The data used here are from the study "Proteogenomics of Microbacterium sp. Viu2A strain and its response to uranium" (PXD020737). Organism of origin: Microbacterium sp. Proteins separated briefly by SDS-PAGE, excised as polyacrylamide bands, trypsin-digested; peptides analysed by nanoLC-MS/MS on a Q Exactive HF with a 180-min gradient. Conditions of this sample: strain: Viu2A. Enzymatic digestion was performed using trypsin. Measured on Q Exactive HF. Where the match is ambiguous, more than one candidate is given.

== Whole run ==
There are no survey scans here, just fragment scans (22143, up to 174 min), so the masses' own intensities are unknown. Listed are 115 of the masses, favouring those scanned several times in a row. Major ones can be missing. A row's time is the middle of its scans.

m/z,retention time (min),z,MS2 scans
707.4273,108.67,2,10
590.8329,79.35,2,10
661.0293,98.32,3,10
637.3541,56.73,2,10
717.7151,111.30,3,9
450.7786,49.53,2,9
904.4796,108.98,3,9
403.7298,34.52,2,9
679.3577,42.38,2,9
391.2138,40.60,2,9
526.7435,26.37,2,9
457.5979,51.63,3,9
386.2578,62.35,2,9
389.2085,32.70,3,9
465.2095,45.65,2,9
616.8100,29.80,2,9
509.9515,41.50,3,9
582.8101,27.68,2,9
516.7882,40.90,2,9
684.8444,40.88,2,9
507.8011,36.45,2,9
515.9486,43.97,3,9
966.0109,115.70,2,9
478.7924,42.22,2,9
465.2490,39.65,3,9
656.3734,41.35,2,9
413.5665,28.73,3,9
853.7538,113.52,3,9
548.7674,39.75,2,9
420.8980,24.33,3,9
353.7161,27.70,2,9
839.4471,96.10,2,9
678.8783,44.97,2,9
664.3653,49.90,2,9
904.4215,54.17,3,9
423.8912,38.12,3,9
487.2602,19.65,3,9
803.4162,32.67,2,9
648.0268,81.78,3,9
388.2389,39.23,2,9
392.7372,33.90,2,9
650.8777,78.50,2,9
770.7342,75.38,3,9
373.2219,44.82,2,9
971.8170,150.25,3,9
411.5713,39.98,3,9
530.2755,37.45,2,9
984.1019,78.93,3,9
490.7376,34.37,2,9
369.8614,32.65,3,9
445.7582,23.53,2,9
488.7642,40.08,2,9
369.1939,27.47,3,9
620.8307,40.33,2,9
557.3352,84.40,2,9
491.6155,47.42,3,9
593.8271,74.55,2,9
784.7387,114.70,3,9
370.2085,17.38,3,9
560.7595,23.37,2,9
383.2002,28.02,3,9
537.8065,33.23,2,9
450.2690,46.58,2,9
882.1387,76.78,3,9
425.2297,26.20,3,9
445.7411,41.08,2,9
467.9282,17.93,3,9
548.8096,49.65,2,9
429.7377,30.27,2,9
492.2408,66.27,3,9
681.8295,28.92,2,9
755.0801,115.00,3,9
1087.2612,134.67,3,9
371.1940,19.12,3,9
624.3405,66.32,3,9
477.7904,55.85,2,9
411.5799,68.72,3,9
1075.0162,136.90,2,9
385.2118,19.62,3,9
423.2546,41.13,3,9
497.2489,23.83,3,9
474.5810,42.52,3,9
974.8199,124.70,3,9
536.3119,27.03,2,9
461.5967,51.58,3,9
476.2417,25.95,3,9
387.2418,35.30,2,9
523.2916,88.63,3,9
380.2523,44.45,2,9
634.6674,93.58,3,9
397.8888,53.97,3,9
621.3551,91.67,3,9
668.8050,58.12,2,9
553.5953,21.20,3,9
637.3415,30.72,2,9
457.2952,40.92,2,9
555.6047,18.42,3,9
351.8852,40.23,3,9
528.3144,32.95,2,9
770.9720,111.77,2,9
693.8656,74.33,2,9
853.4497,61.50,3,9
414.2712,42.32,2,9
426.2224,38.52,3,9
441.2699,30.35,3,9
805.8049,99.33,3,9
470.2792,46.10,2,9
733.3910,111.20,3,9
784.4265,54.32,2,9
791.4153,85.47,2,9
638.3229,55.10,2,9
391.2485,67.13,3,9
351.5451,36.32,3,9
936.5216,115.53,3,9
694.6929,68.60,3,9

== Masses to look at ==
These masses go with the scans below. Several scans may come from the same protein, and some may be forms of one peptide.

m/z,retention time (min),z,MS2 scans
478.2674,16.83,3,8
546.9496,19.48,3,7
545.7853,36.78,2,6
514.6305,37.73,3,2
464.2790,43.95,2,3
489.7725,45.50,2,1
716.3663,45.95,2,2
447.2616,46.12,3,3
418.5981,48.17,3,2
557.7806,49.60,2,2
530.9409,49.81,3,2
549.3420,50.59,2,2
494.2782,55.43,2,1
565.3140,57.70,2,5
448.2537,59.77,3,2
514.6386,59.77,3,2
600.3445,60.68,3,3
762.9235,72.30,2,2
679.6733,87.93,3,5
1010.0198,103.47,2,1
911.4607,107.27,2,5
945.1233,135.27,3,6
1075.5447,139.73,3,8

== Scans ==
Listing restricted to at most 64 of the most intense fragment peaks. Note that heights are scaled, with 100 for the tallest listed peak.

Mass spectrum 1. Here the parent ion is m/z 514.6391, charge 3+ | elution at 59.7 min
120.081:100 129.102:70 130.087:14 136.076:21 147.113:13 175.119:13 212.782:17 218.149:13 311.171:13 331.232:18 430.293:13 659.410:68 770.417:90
Likeliest peptide: LNRVTEGLGATVLAK [0.90]
Peak identities: y1 = 147.113, y2 = 218.149, y3 = 331.232, y7 = 659.410, b7 = 770.417, y1-H2O = 129.102, y1-NH3 = 130.087

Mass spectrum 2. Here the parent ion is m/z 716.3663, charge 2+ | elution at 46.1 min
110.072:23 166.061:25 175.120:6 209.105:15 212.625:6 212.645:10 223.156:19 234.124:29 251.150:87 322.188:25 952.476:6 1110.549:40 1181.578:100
Likeliest peptide: LHAGTEETFTGIR [0.90]
Peak identities: y1 = 175.120, y8 = 952.476, y10 = 1110.549, y11 = 1181.578, b2 = 251.150, b3 = 322.188, a2 = 223.156, internal-HA = 209.105, imm. H = 110.072

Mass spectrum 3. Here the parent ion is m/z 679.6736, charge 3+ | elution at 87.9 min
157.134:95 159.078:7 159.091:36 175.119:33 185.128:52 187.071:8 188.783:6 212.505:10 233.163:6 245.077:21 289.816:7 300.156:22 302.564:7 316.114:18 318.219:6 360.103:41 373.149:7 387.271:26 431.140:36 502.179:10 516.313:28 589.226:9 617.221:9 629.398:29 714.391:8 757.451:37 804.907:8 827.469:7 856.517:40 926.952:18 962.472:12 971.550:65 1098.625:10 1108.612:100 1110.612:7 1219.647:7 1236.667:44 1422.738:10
Likeliest peptide: IADEDAWQHDVQIELVR [0.99]
Peak identities: y1 = 175.119, y3 = 387.271, y4 = 516.313, y5 = 629.398, y6 = 757.451, y7 = 856.517, y8 = 971.550, y9 = 1108.612, y10 = 1236.667, y11 = 1422.738, y13²⁺ = 804.907, y15²⁺ = 926.952, y16²⁺ = 962.472, b2 = 185.128, b3 = 300.156, y10-NH3 = 1219.647, a2 = 157.134, internal-AD-CO = 159.078, internal-AD = 187.071, internal-DE = 245.077, internal-ADE = 316.114, internal-DED = 360.103, internal-DAW = 373.149, internal-ADED = 431.140, imm. W = 159.091

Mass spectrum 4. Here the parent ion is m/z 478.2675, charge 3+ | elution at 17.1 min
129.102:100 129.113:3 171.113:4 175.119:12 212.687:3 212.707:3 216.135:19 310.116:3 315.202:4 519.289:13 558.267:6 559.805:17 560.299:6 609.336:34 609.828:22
Likeliest peptide: SKVNDRTITTAAR [0.90]
Peak identities: y1 = 175.119, y5 = 519.289, y10²⁺ = 559.805, y11²⁺ = 609.336, b2 = 216.135, b3 = 315.202, imm. R = 129.113

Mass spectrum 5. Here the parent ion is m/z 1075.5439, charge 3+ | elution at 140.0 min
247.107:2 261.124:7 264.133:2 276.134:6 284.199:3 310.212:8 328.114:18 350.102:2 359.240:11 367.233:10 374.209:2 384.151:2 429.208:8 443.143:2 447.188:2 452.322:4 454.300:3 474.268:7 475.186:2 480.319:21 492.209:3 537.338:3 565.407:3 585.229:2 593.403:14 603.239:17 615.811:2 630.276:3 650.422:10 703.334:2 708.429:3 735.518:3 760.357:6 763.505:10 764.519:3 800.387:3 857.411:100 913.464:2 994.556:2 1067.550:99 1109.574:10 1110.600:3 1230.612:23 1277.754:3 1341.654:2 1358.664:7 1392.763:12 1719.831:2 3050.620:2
Likeliest peptide: LGIPVIGILDTNADPDDFQYPIPGNDDAIR [0.99]
Peak identities: y3 = 359.240, y4 = 474.268, y6 = 703.334, y7 = 760.357, y8 = 857.411, y8²⁺ = 429.208, y10 = 1067.550, y11 = 1230.612, y11²⁺ = 615.811, y12 = 1358.664, b3 = 284.199, b5 = 480.319, b6 = 593.403, b7 = 650.422, b8 = 763.505, b13 = 1277.754, b14 = 1392.763, y12-NH3 = 1341.654, a5 = 452.322, a6 = 565.407, internal-YP = 261.124, internal-FQ = 276.134, internal-IPV = 310.212, internal-DPD = 328.114, internal-GIPV = 367.233, internal-YPI = 374.209, internal-PGND = 384.151, internal-DPDD = 443.143, internal-PDDF = 475.186, internal-PDDFQ = 603.239

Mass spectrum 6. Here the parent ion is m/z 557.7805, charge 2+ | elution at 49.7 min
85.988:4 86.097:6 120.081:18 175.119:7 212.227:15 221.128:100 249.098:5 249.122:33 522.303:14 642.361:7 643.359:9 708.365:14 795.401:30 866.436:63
Likeliest peptide: TFASGEIYAR [0.99]
Peak identities: y1 = 175.119, y4 = 522.303, y6 = 708.365, y7 = 795.401, y8 = 866.436, b2 = 249.122, a2 = 221.128, imm. L/I = 86.097, imm. F = 120.081

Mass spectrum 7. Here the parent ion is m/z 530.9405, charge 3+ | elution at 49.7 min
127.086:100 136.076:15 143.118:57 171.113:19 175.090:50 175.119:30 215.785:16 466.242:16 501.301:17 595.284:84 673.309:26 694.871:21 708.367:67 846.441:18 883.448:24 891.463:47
Likeliest peptide: AMAQRDPLIEYQR [0.99]
Peak identities: y1 = 175.119, y3 = 466.242, y4 = 595.284, y5 = 708.367, y11²⁺ = 694.871, b6 = 673.309, b8 = 883.448, a2 = 175.090, imm. Y = 136.076

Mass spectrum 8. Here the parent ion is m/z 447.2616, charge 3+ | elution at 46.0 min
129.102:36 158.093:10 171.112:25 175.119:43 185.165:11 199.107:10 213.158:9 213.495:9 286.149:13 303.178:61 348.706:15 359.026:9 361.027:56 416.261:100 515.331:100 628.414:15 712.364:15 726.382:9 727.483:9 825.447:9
Likeliest peptide: TPDGKNVLVIGAR [0.99]
Peak identities: y1 = 175.119, y3 = 303.178, y4 = 416.261, y5 = 515.331, y6 = 628.414, y7 = 727.483, b2 = 199.107, b7 = 712.364, b8 = 825.447, y1-NH3 = 158.093, y3-NH3 = 286.149, a2 = 171.112, internal-VL-CO = 185.165, internal-VL = 213.158

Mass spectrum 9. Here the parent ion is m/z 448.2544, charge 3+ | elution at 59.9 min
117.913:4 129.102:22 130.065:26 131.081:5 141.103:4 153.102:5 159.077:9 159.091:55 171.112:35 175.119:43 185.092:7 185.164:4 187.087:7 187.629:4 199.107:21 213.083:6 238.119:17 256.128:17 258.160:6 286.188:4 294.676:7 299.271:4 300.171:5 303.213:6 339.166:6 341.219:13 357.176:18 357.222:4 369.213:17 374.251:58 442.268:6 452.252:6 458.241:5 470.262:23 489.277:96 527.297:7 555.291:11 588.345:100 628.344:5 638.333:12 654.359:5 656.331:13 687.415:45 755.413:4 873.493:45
Likeliest peptide: TPSAIWVVDAKR [0.99]
Peak identities: y1 = 175.119, y2 = 303.213, y3 = 374.251, y3²⁺ = 187.629, y4 = 489.277, y5 = 588.345, y5²⁺ = 294.676, y6 = 687.415, y7 = 873.493, b2 = 199.107, b4 = 357.176, b5 = 470.262, b7 = 755.413, y2-NH3 = 286.188, y3-NH3 = 357.222, b4-H2O = 339.166, b5-H2O = 452.252, b6-H2O = 638.333, a2 = 171.112, a5 = 442.268, internal-SA-CO = 131.081, internal-SA = 159.077, internal-PS = 185.092, internal-PSA-H2O = 238.119, internal-PSA = 256.128, internal-IW = 300.171, internal-PSAI = 369.213, internal-SAIW = 458.241, internal-PSAIW = 555.291, internal-PSAIWV = 654.359, imm. W = 159.091

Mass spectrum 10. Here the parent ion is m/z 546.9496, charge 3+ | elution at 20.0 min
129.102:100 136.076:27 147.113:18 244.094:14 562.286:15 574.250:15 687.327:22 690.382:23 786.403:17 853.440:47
Likeliest peptide: KDQSDLVYKNETAK [0.90]
Peak identities: y1 = 147.113, y5 = 562.286, y6 = 690.382, y7 = 853.440, b5 = 574.250, b6 = 687.327, b7 = 786.403, y1-H2O = 129.102, internal-DQ = 244.094, imm. Y = 136.076

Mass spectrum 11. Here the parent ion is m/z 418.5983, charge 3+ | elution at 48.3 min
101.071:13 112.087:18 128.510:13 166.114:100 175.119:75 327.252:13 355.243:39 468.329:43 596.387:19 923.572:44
Likeliest peptide: RVVLQVLDRR [0.99]
Peak identities: y1 = 175.119, y2²⁺ = 166.114, b3 = 355.243, b4 = 468.329, b5 = 596.387, b8 = 923.572, a3 = 327.252, imm. Q = 101.071, imm. R-NH3 = 112.087

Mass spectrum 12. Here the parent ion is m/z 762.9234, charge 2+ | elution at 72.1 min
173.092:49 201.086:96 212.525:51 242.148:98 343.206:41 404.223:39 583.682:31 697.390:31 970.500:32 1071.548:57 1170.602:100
Likeliest peptide: unknown

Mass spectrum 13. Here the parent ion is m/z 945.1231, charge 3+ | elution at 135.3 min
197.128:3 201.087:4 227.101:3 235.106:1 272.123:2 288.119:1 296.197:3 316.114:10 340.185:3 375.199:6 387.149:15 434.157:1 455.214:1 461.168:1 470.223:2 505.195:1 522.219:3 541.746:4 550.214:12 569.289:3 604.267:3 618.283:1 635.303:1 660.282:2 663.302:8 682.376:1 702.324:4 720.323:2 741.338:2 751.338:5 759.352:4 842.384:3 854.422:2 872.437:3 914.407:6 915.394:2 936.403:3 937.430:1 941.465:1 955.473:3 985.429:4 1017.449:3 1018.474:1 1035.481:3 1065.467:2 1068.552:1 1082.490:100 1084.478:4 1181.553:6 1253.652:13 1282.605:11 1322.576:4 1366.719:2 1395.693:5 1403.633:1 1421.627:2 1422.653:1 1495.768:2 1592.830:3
Likeliest peptide: not identified

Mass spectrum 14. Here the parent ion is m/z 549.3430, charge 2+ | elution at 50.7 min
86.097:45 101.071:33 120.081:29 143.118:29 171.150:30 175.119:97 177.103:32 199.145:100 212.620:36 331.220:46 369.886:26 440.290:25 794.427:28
Compared with scan 11, this peptide measures about 156.10 Da lighter. Recurring here: that scan's y1. Moved by the same mass: scan 11's b3 to 199.145 (b2 here), b5 to 440.290 (b4 here).
Likeliest peptide: VVLQVLDRR [0.99]
Peak identities: y1 = 175.119, y2 = 331.220, b2 = 199.145, b4 = 440.290, a2 = 171.150, imm. L/I = 86.097, imm. Q = 101.071

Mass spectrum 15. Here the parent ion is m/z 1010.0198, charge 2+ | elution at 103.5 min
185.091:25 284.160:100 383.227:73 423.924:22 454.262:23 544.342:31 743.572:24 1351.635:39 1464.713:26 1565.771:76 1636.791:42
Likeliest peptide: SPVVATIDFDDSIDAAAIAK [0.90]
Peak identities: y6 = 544.342, y13 = 1351.635, y14 = 1464.713, y15 = 1565.771, y16 = 1636.791, b2 = 185.091, b3 = 284.160, b4 = 383.227, b5 = 454.262

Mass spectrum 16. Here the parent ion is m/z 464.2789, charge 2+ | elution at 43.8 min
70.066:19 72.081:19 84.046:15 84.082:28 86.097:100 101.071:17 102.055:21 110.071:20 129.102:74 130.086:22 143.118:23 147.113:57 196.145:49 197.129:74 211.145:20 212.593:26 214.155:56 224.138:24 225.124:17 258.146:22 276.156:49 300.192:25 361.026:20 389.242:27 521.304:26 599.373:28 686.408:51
Likeliest peptide: QLSPIIEK [0.99]
Peak identities: y1 = 147.113, y2 = 276.156, y3 = 389.242, y5 = 599.373, y5²⁺ = 300.192, y6 = 686.408, y1-H2O = 129.102, y1-NH3 = 130.086, y2-H2O = 258.146, b2-H2O = 224.138, b2-NH3 = 225.124, b5-H2O = 521.304, a1 = 101.071, a2 = 214.155, internal-PI = 211.145, imm. P = 70.066, imm. E-H2O = 84.046, imm. K-NH3 = 84.082, imm. L/I = 86.097, imm. E = 102.055

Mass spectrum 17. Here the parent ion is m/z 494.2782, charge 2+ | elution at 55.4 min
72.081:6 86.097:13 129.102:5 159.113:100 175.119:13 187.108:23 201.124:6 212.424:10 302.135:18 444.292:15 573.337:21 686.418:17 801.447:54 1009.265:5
Likeliest peptide: SVDLEVVAR [0.99]
Peak identities: y1 = 175.119, y4 = 444.292, y5 = 573.337, y6 = 686.418, y7 = 801.447, b2 = 187.108, b3 = 302.135, a2 = 159.113, imm. V = 72.081, imm. L/I = 86.097

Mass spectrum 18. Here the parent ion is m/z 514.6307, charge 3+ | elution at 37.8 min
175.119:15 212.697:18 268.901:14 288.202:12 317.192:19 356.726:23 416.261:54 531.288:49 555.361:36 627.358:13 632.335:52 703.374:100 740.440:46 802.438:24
Likeliest peptide: AGKRDVLVATDVAAR [0.99]
Peak identities: y1 = 175.119, y3 = 317.192, y4 = 416.261, y5 = 531.288, y6 = 632.335, y7 = 703.374, y8 = 802.438, b6 = 627.358, b7 = 740.440

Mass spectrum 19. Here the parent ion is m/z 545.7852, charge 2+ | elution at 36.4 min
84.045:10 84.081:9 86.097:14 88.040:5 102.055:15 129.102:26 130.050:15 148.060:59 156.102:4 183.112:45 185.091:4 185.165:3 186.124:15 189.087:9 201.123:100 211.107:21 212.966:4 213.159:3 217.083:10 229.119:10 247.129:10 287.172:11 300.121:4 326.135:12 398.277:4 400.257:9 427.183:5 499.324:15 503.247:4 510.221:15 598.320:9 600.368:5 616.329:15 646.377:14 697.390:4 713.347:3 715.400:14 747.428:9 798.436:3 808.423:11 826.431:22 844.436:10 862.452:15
Likeliest peptide: EVDTTGKLVE [0.99]
Peak identities: y1 = 148.060, y2 = 247.129, y6 = 646.377, y7 = 747.428, y8 = 862.452, b2 = 229.119, b8 = 844.436, y1-H2O = 130.050, b2-H2O = 211.107, b3-H2O = 326.135, b4-H2O = 427.183, b7-H2O = 713.347, b8-H2O = 826.431, a1 = 102.055, a2 = 201.123, internal-LV-CO = 185.165, internal-GK = 186.124, internal-DT-CO = 189.087, internal-LV = 213.159, internal-DT = 217.083, internal-TGK = 287.172, internal-GKLV = 398.277, internal-TGKL = 400.257, imm. E-H2O = 84.045, imm. K-NH3 = 84.081, imm. L/I = 86.097, imm. D = 88.040

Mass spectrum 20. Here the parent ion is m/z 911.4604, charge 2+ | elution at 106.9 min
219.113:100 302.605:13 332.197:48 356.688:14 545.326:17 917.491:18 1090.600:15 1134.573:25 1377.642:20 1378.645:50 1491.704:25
Likeliest peptide: FAILDETDSGLDVDALK [0.90]
Peak identities: y5 = 545.326, y9 = 917.491, y13 = 1377.642, b2 = 219.113, b3 = 332.197, b14 = 1491.704

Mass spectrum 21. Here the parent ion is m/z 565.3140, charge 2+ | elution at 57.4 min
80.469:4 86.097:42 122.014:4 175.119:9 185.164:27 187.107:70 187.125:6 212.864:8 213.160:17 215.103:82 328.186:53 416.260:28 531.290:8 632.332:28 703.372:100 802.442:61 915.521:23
Relative to scan 18, the neutral mass is about 412.26 Da lighter. The peaks in common include that scan's y1, y4, y5, y6, y7 and y8. Shifted by that mass: that scan's b6 to 215.103 (b2 here), b7 to 328.186 (b3 here).
Likeliest peptide: DVLVATDVAAR [0.99]
Peak identities: y1 = 175.119, y4 = 416.260, y5 = 531.290, y6 = 632.332, y7 = 703.372, y8 = 802.442, y9 = 915.521, b2 = 215.103, b3 = 328.186, a2 = 187.107, internal-VL-CO = 185.164, internal-VL = 213.160, imm. L/I = 86.097

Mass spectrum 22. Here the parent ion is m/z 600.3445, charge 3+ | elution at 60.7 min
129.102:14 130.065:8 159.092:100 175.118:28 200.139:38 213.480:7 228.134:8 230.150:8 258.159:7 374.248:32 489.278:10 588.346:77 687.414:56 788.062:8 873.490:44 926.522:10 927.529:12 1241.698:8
Against scan 9, the neutral mass is about 456.27 Da heavier. The peaks in common include scan 9's y1, y3, y4, y5, y6 and y7. Shifted by that mass: that scan's b5 to 926.522 (b9 here).
Likeliest peptide: NLTKTPSAIWVVDAKR [0.99]
Peak identities: y1 = 175.118, y3 = 374.248, y4 = 489.278, y5 = 588.346, y6 = 687.414, y7 = 873.490, y11 = 1241.698, b2 = 228.134, b9 = 926.522, a2 = 200.139, internal-TK = 230.150, imm. W = 159.092

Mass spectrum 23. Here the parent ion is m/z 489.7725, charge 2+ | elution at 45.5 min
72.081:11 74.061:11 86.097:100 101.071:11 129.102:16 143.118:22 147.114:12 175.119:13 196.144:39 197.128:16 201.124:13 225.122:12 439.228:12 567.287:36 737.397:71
Likeliest peptide: QLGLQTYR [0.99]
Peak identities: y1 = 175.119, y3 = 439.228, y4 = 567.287, y6 = 737.397, b2-NH3 = 225.122, a1 = 101.071, imm. T = 74.061, imm. L/I = 86.097

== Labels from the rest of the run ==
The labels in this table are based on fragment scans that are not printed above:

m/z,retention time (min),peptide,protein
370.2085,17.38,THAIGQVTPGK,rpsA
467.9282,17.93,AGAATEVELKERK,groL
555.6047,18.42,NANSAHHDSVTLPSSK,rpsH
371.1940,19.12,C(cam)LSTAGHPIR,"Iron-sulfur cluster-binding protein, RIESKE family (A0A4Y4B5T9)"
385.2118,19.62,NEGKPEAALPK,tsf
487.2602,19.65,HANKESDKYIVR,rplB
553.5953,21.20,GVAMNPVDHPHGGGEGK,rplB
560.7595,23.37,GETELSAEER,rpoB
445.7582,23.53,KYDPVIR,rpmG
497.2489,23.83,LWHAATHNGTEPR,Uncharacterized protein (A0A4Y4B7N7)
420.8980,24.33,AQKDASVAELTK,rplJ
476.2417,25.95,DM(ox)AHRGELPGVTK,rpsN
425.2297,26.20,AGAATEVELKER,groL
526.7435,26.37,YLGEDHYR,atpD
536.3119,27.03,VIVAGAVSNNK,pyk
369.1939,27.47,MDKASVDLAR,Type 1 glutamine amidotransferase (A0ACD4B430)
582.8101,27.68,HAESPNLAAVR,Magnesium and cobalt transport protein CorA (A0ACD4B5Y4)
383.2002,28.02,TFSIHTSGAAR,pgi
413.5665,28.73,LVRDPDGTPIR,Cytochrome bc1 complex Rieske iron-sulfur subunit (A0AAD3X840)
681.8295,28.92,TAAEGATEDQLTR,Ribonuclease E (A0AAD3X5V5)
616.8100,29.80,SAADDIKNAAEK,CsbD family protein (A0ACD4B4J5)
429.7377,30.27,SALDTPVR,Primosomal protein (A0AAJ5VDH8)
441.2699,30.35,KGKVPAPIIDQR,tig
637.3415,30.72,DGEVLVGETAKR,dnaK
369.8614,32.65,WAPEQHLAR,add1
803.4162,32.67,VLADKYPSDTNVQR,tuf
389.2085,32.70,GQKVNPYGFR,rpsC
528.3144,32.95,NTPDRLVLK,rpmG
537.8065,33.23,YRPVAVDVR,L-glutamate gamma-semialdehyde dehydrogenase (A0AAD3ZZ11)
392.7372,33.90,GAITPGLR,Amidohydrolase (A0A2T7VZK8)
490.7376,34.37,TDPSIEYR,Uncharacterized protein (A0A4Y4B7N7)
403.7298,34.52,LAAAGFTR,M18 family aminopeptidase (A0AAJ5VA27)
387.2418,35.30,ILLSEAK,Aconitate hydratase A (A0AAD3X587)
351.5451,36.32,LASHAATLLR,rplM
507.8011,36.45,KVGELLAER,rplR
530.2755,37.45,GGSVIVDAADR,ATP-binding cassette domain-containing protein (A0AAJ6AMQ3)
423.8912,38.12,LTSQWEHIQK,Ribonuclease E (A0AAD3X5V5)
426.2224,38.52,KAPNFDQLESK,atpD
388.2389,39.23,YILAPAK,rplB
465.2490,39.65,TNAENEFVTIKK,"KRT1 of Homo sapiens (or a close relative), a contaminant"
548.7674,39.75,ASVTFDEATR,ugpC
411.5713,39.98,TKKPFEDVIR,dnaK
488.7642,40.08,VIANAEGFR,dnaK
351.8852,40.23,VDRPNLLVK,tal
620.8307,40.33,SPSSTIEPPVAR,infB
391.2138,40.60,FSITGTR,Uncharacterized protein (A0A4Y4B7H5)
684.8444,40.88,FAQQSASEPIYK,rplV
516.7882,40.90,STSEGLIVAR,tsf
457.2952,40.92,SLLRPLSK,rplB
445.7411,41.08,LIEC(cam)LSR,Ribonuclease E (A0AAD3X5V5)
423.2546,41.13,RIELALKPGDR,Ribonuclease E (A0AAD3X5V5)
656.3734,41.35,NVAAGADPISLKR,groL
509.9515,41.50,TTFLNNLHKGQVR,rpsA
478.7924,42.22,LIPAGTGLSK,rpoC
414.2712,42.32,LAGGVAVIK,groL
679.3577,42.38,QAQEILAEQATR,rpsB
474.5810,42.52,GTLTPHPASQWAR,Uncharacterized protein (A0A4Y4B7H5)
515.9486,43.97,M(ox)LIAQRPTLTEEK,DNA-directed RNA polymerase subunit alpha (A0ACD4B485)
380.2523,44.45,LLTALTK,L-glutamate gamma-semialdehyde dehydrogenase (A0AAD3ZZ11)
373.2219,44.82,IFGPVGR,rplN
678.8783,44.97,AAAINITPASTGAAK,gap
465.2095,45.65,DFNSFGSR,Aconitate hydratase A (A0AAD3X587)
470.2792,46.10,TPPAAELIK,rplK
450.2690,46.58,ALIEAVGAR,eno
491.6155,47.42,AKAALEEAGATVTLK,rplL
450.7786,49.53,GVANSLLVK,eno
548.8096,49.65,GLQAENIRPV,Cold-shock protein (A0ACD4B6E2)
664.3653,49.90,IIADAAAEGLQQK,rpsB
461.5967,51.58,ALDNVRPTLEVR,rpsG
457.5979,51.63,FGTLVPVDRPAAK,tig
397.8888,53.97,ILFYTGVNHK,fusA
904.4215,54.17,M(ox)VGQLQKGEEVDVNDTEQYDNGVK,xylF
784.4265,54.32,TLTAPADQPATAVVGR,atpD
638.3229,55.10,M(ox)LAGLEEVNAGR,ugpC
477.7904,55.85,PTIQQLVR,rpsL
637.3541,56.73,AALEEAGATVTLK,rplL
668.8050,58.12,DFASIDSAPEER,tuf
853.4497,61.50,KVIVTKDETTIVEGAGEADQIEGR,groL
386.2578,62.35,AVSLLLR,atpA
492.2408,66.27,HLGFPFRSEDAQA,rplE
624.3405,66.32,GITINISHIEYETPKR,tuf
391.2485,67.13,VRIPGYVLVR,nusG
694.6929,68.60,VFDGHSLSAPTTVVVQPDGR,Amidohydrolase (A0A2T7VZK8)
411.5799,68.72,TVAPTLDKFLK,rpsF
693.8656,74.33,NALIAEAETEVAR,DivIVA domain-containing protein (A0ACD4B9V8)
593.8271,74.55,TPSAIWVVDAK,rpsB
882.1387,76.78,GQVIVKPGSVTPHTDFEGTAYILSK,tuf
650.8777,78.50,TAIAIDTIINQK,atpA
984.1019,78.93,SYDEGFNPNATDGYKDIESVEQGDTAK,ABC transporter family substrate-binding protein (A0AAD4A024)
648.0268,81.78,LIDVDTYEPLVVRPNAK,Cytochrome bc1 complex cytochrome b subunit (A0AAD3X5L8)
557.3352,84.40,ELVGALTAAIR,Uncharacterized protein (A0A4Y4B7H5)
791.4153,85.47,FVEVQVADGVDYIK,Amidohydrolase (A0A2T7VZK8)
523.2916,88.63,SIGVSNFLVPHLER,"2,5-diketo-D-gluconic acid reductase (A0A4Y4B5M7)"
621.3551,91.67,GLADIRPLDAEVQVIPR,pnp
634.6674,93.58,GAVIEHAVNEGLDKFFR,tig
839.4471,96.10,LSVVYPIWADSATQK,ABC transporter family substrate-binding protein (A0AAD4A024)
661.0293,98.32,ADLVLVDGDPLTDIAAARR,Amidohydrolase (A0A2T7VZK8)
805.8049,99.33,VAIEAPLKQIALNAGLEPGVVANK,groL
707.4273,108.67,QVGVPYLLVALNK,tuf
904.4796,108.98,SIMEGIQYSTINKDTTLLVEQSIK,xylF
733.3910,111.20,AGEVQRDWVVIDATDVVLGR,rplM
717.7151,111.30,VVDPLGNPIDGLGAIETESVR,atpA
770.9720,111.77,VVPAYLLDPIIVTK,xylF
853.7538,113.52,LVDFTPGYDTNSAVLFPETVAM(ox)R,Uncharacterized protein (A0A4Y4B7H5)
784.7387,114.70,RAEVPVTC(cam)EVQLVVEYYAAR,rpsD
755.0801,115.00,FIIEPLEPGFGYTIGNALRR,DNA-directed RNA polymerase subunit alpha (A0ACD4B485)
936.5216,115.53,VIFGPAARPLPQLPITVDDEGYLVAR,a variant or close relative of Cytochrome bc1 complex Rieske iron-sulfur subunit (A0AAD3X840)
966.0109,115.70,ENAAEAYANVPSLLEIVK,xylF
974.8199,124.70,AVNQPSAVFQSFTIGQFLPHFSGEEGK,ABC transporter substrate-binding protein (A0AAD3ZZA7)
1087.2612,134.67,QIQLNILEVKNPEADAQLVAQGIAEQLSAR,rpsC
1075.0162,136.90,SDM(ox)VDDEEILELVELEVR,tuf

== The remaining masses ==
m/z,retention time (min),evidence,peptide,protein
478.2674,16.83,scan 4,SKVNDRTITTAAR,ABC transporter substrate-binding protein (A0AAD3ZZA7)
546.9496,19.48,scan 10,KDQSDLVYKNETAK,secA
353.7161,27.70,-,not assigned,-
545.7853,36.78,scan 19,EVDTTGKLVE,FAD-binding protein (A0ACD4B7N3)
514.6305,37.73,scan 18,AGKRDVLVATDVAAR,RNA helicase (A0AAD3X5I7)
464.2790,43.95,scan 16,QLSPIIEK,Tetratricopeptide repeat protein (A0AAD4A074)
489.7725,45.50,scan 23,QLGLQTYR,Beta-glucosidase (A0AAD3X0G4)
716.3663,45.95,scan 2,LHAGTEETFTGIR,rpoB
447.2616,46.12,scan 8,TPDGKNVLVIGAR,Purine-nucleoside phosphorylase (A0ACD4BA13)
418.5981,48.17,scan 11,RVVLQVLDRR,secA
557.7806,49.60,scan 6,TFASGEIYAR,Ribose-phosphate diphosphokinase (A0ACD4B9B2)
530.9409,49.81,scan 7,AMAQRDPLIEYQR,secA
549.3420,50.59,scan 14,VVLQVLDRR,secA
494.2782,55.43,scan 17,SVDLEVVAR,ftsH
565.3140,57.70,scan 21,DVLVATDVAAR,RNA helicase (A0AAD3X5I7)
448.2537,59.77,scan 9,TPSAIWVVDAKR,rpsB
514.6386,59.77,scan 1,LNRVTEGLGATVLAK,cysK
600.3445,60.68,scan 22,NLTKTPSAIWVVDAKR,rpsB
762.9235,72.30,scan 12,not assigned,-
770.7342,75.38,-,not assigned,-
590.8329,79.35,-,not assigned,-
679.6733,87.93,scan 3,IADEDAWQHDVQIELVR,ABC transporter substrate-binding protein (A0AAD3ZZA7)
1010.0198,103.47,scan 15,SPVVATIDFDDSIDAAAIAK,phosphoserine transaminase (A0AAD3ZZJ2)
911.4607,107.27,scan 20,FAILDETDSGLDVDALK,sufC
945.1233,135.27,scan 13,not assigned,-
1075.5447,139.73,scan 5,LGIPVIGILDTNADPDDFQYPIPGNDDAIR,rpsB
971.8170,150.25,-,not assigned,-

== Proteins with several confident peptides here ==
- Scans 3 and 4: 2 peptides of ABC transporter substrate-binding protein (F6W70_05415, A0AAD3ZZA7, Microbacterium maritypicum). These scans cover residues 221-237 and 434-446 of its 550 residues.
- Scans 5, 9 and 22: 3 peptides of 30S ribosomal protein S2 (rpsB, A0ACD4B1K3, Microbacterium maritypicum). These scans cover residues 154-169 and 180-209 of its 316 residues.
- Scans 7, 10, 11 and 14: 4 peptides of Protein translocase subunit SecA (secA, A0AAJ5V9M0, Microbacterium maritypicum). These scans cover residues 403-416, 765-774 and 793-805 of its 933 residues.
- Scans 18 and 21: 2 peptides of RNA helicase (F6W70_05590, A0AAD3X5I7, Microbacterium maritypicum). These scans cover residues 291-305 of its 506 residues.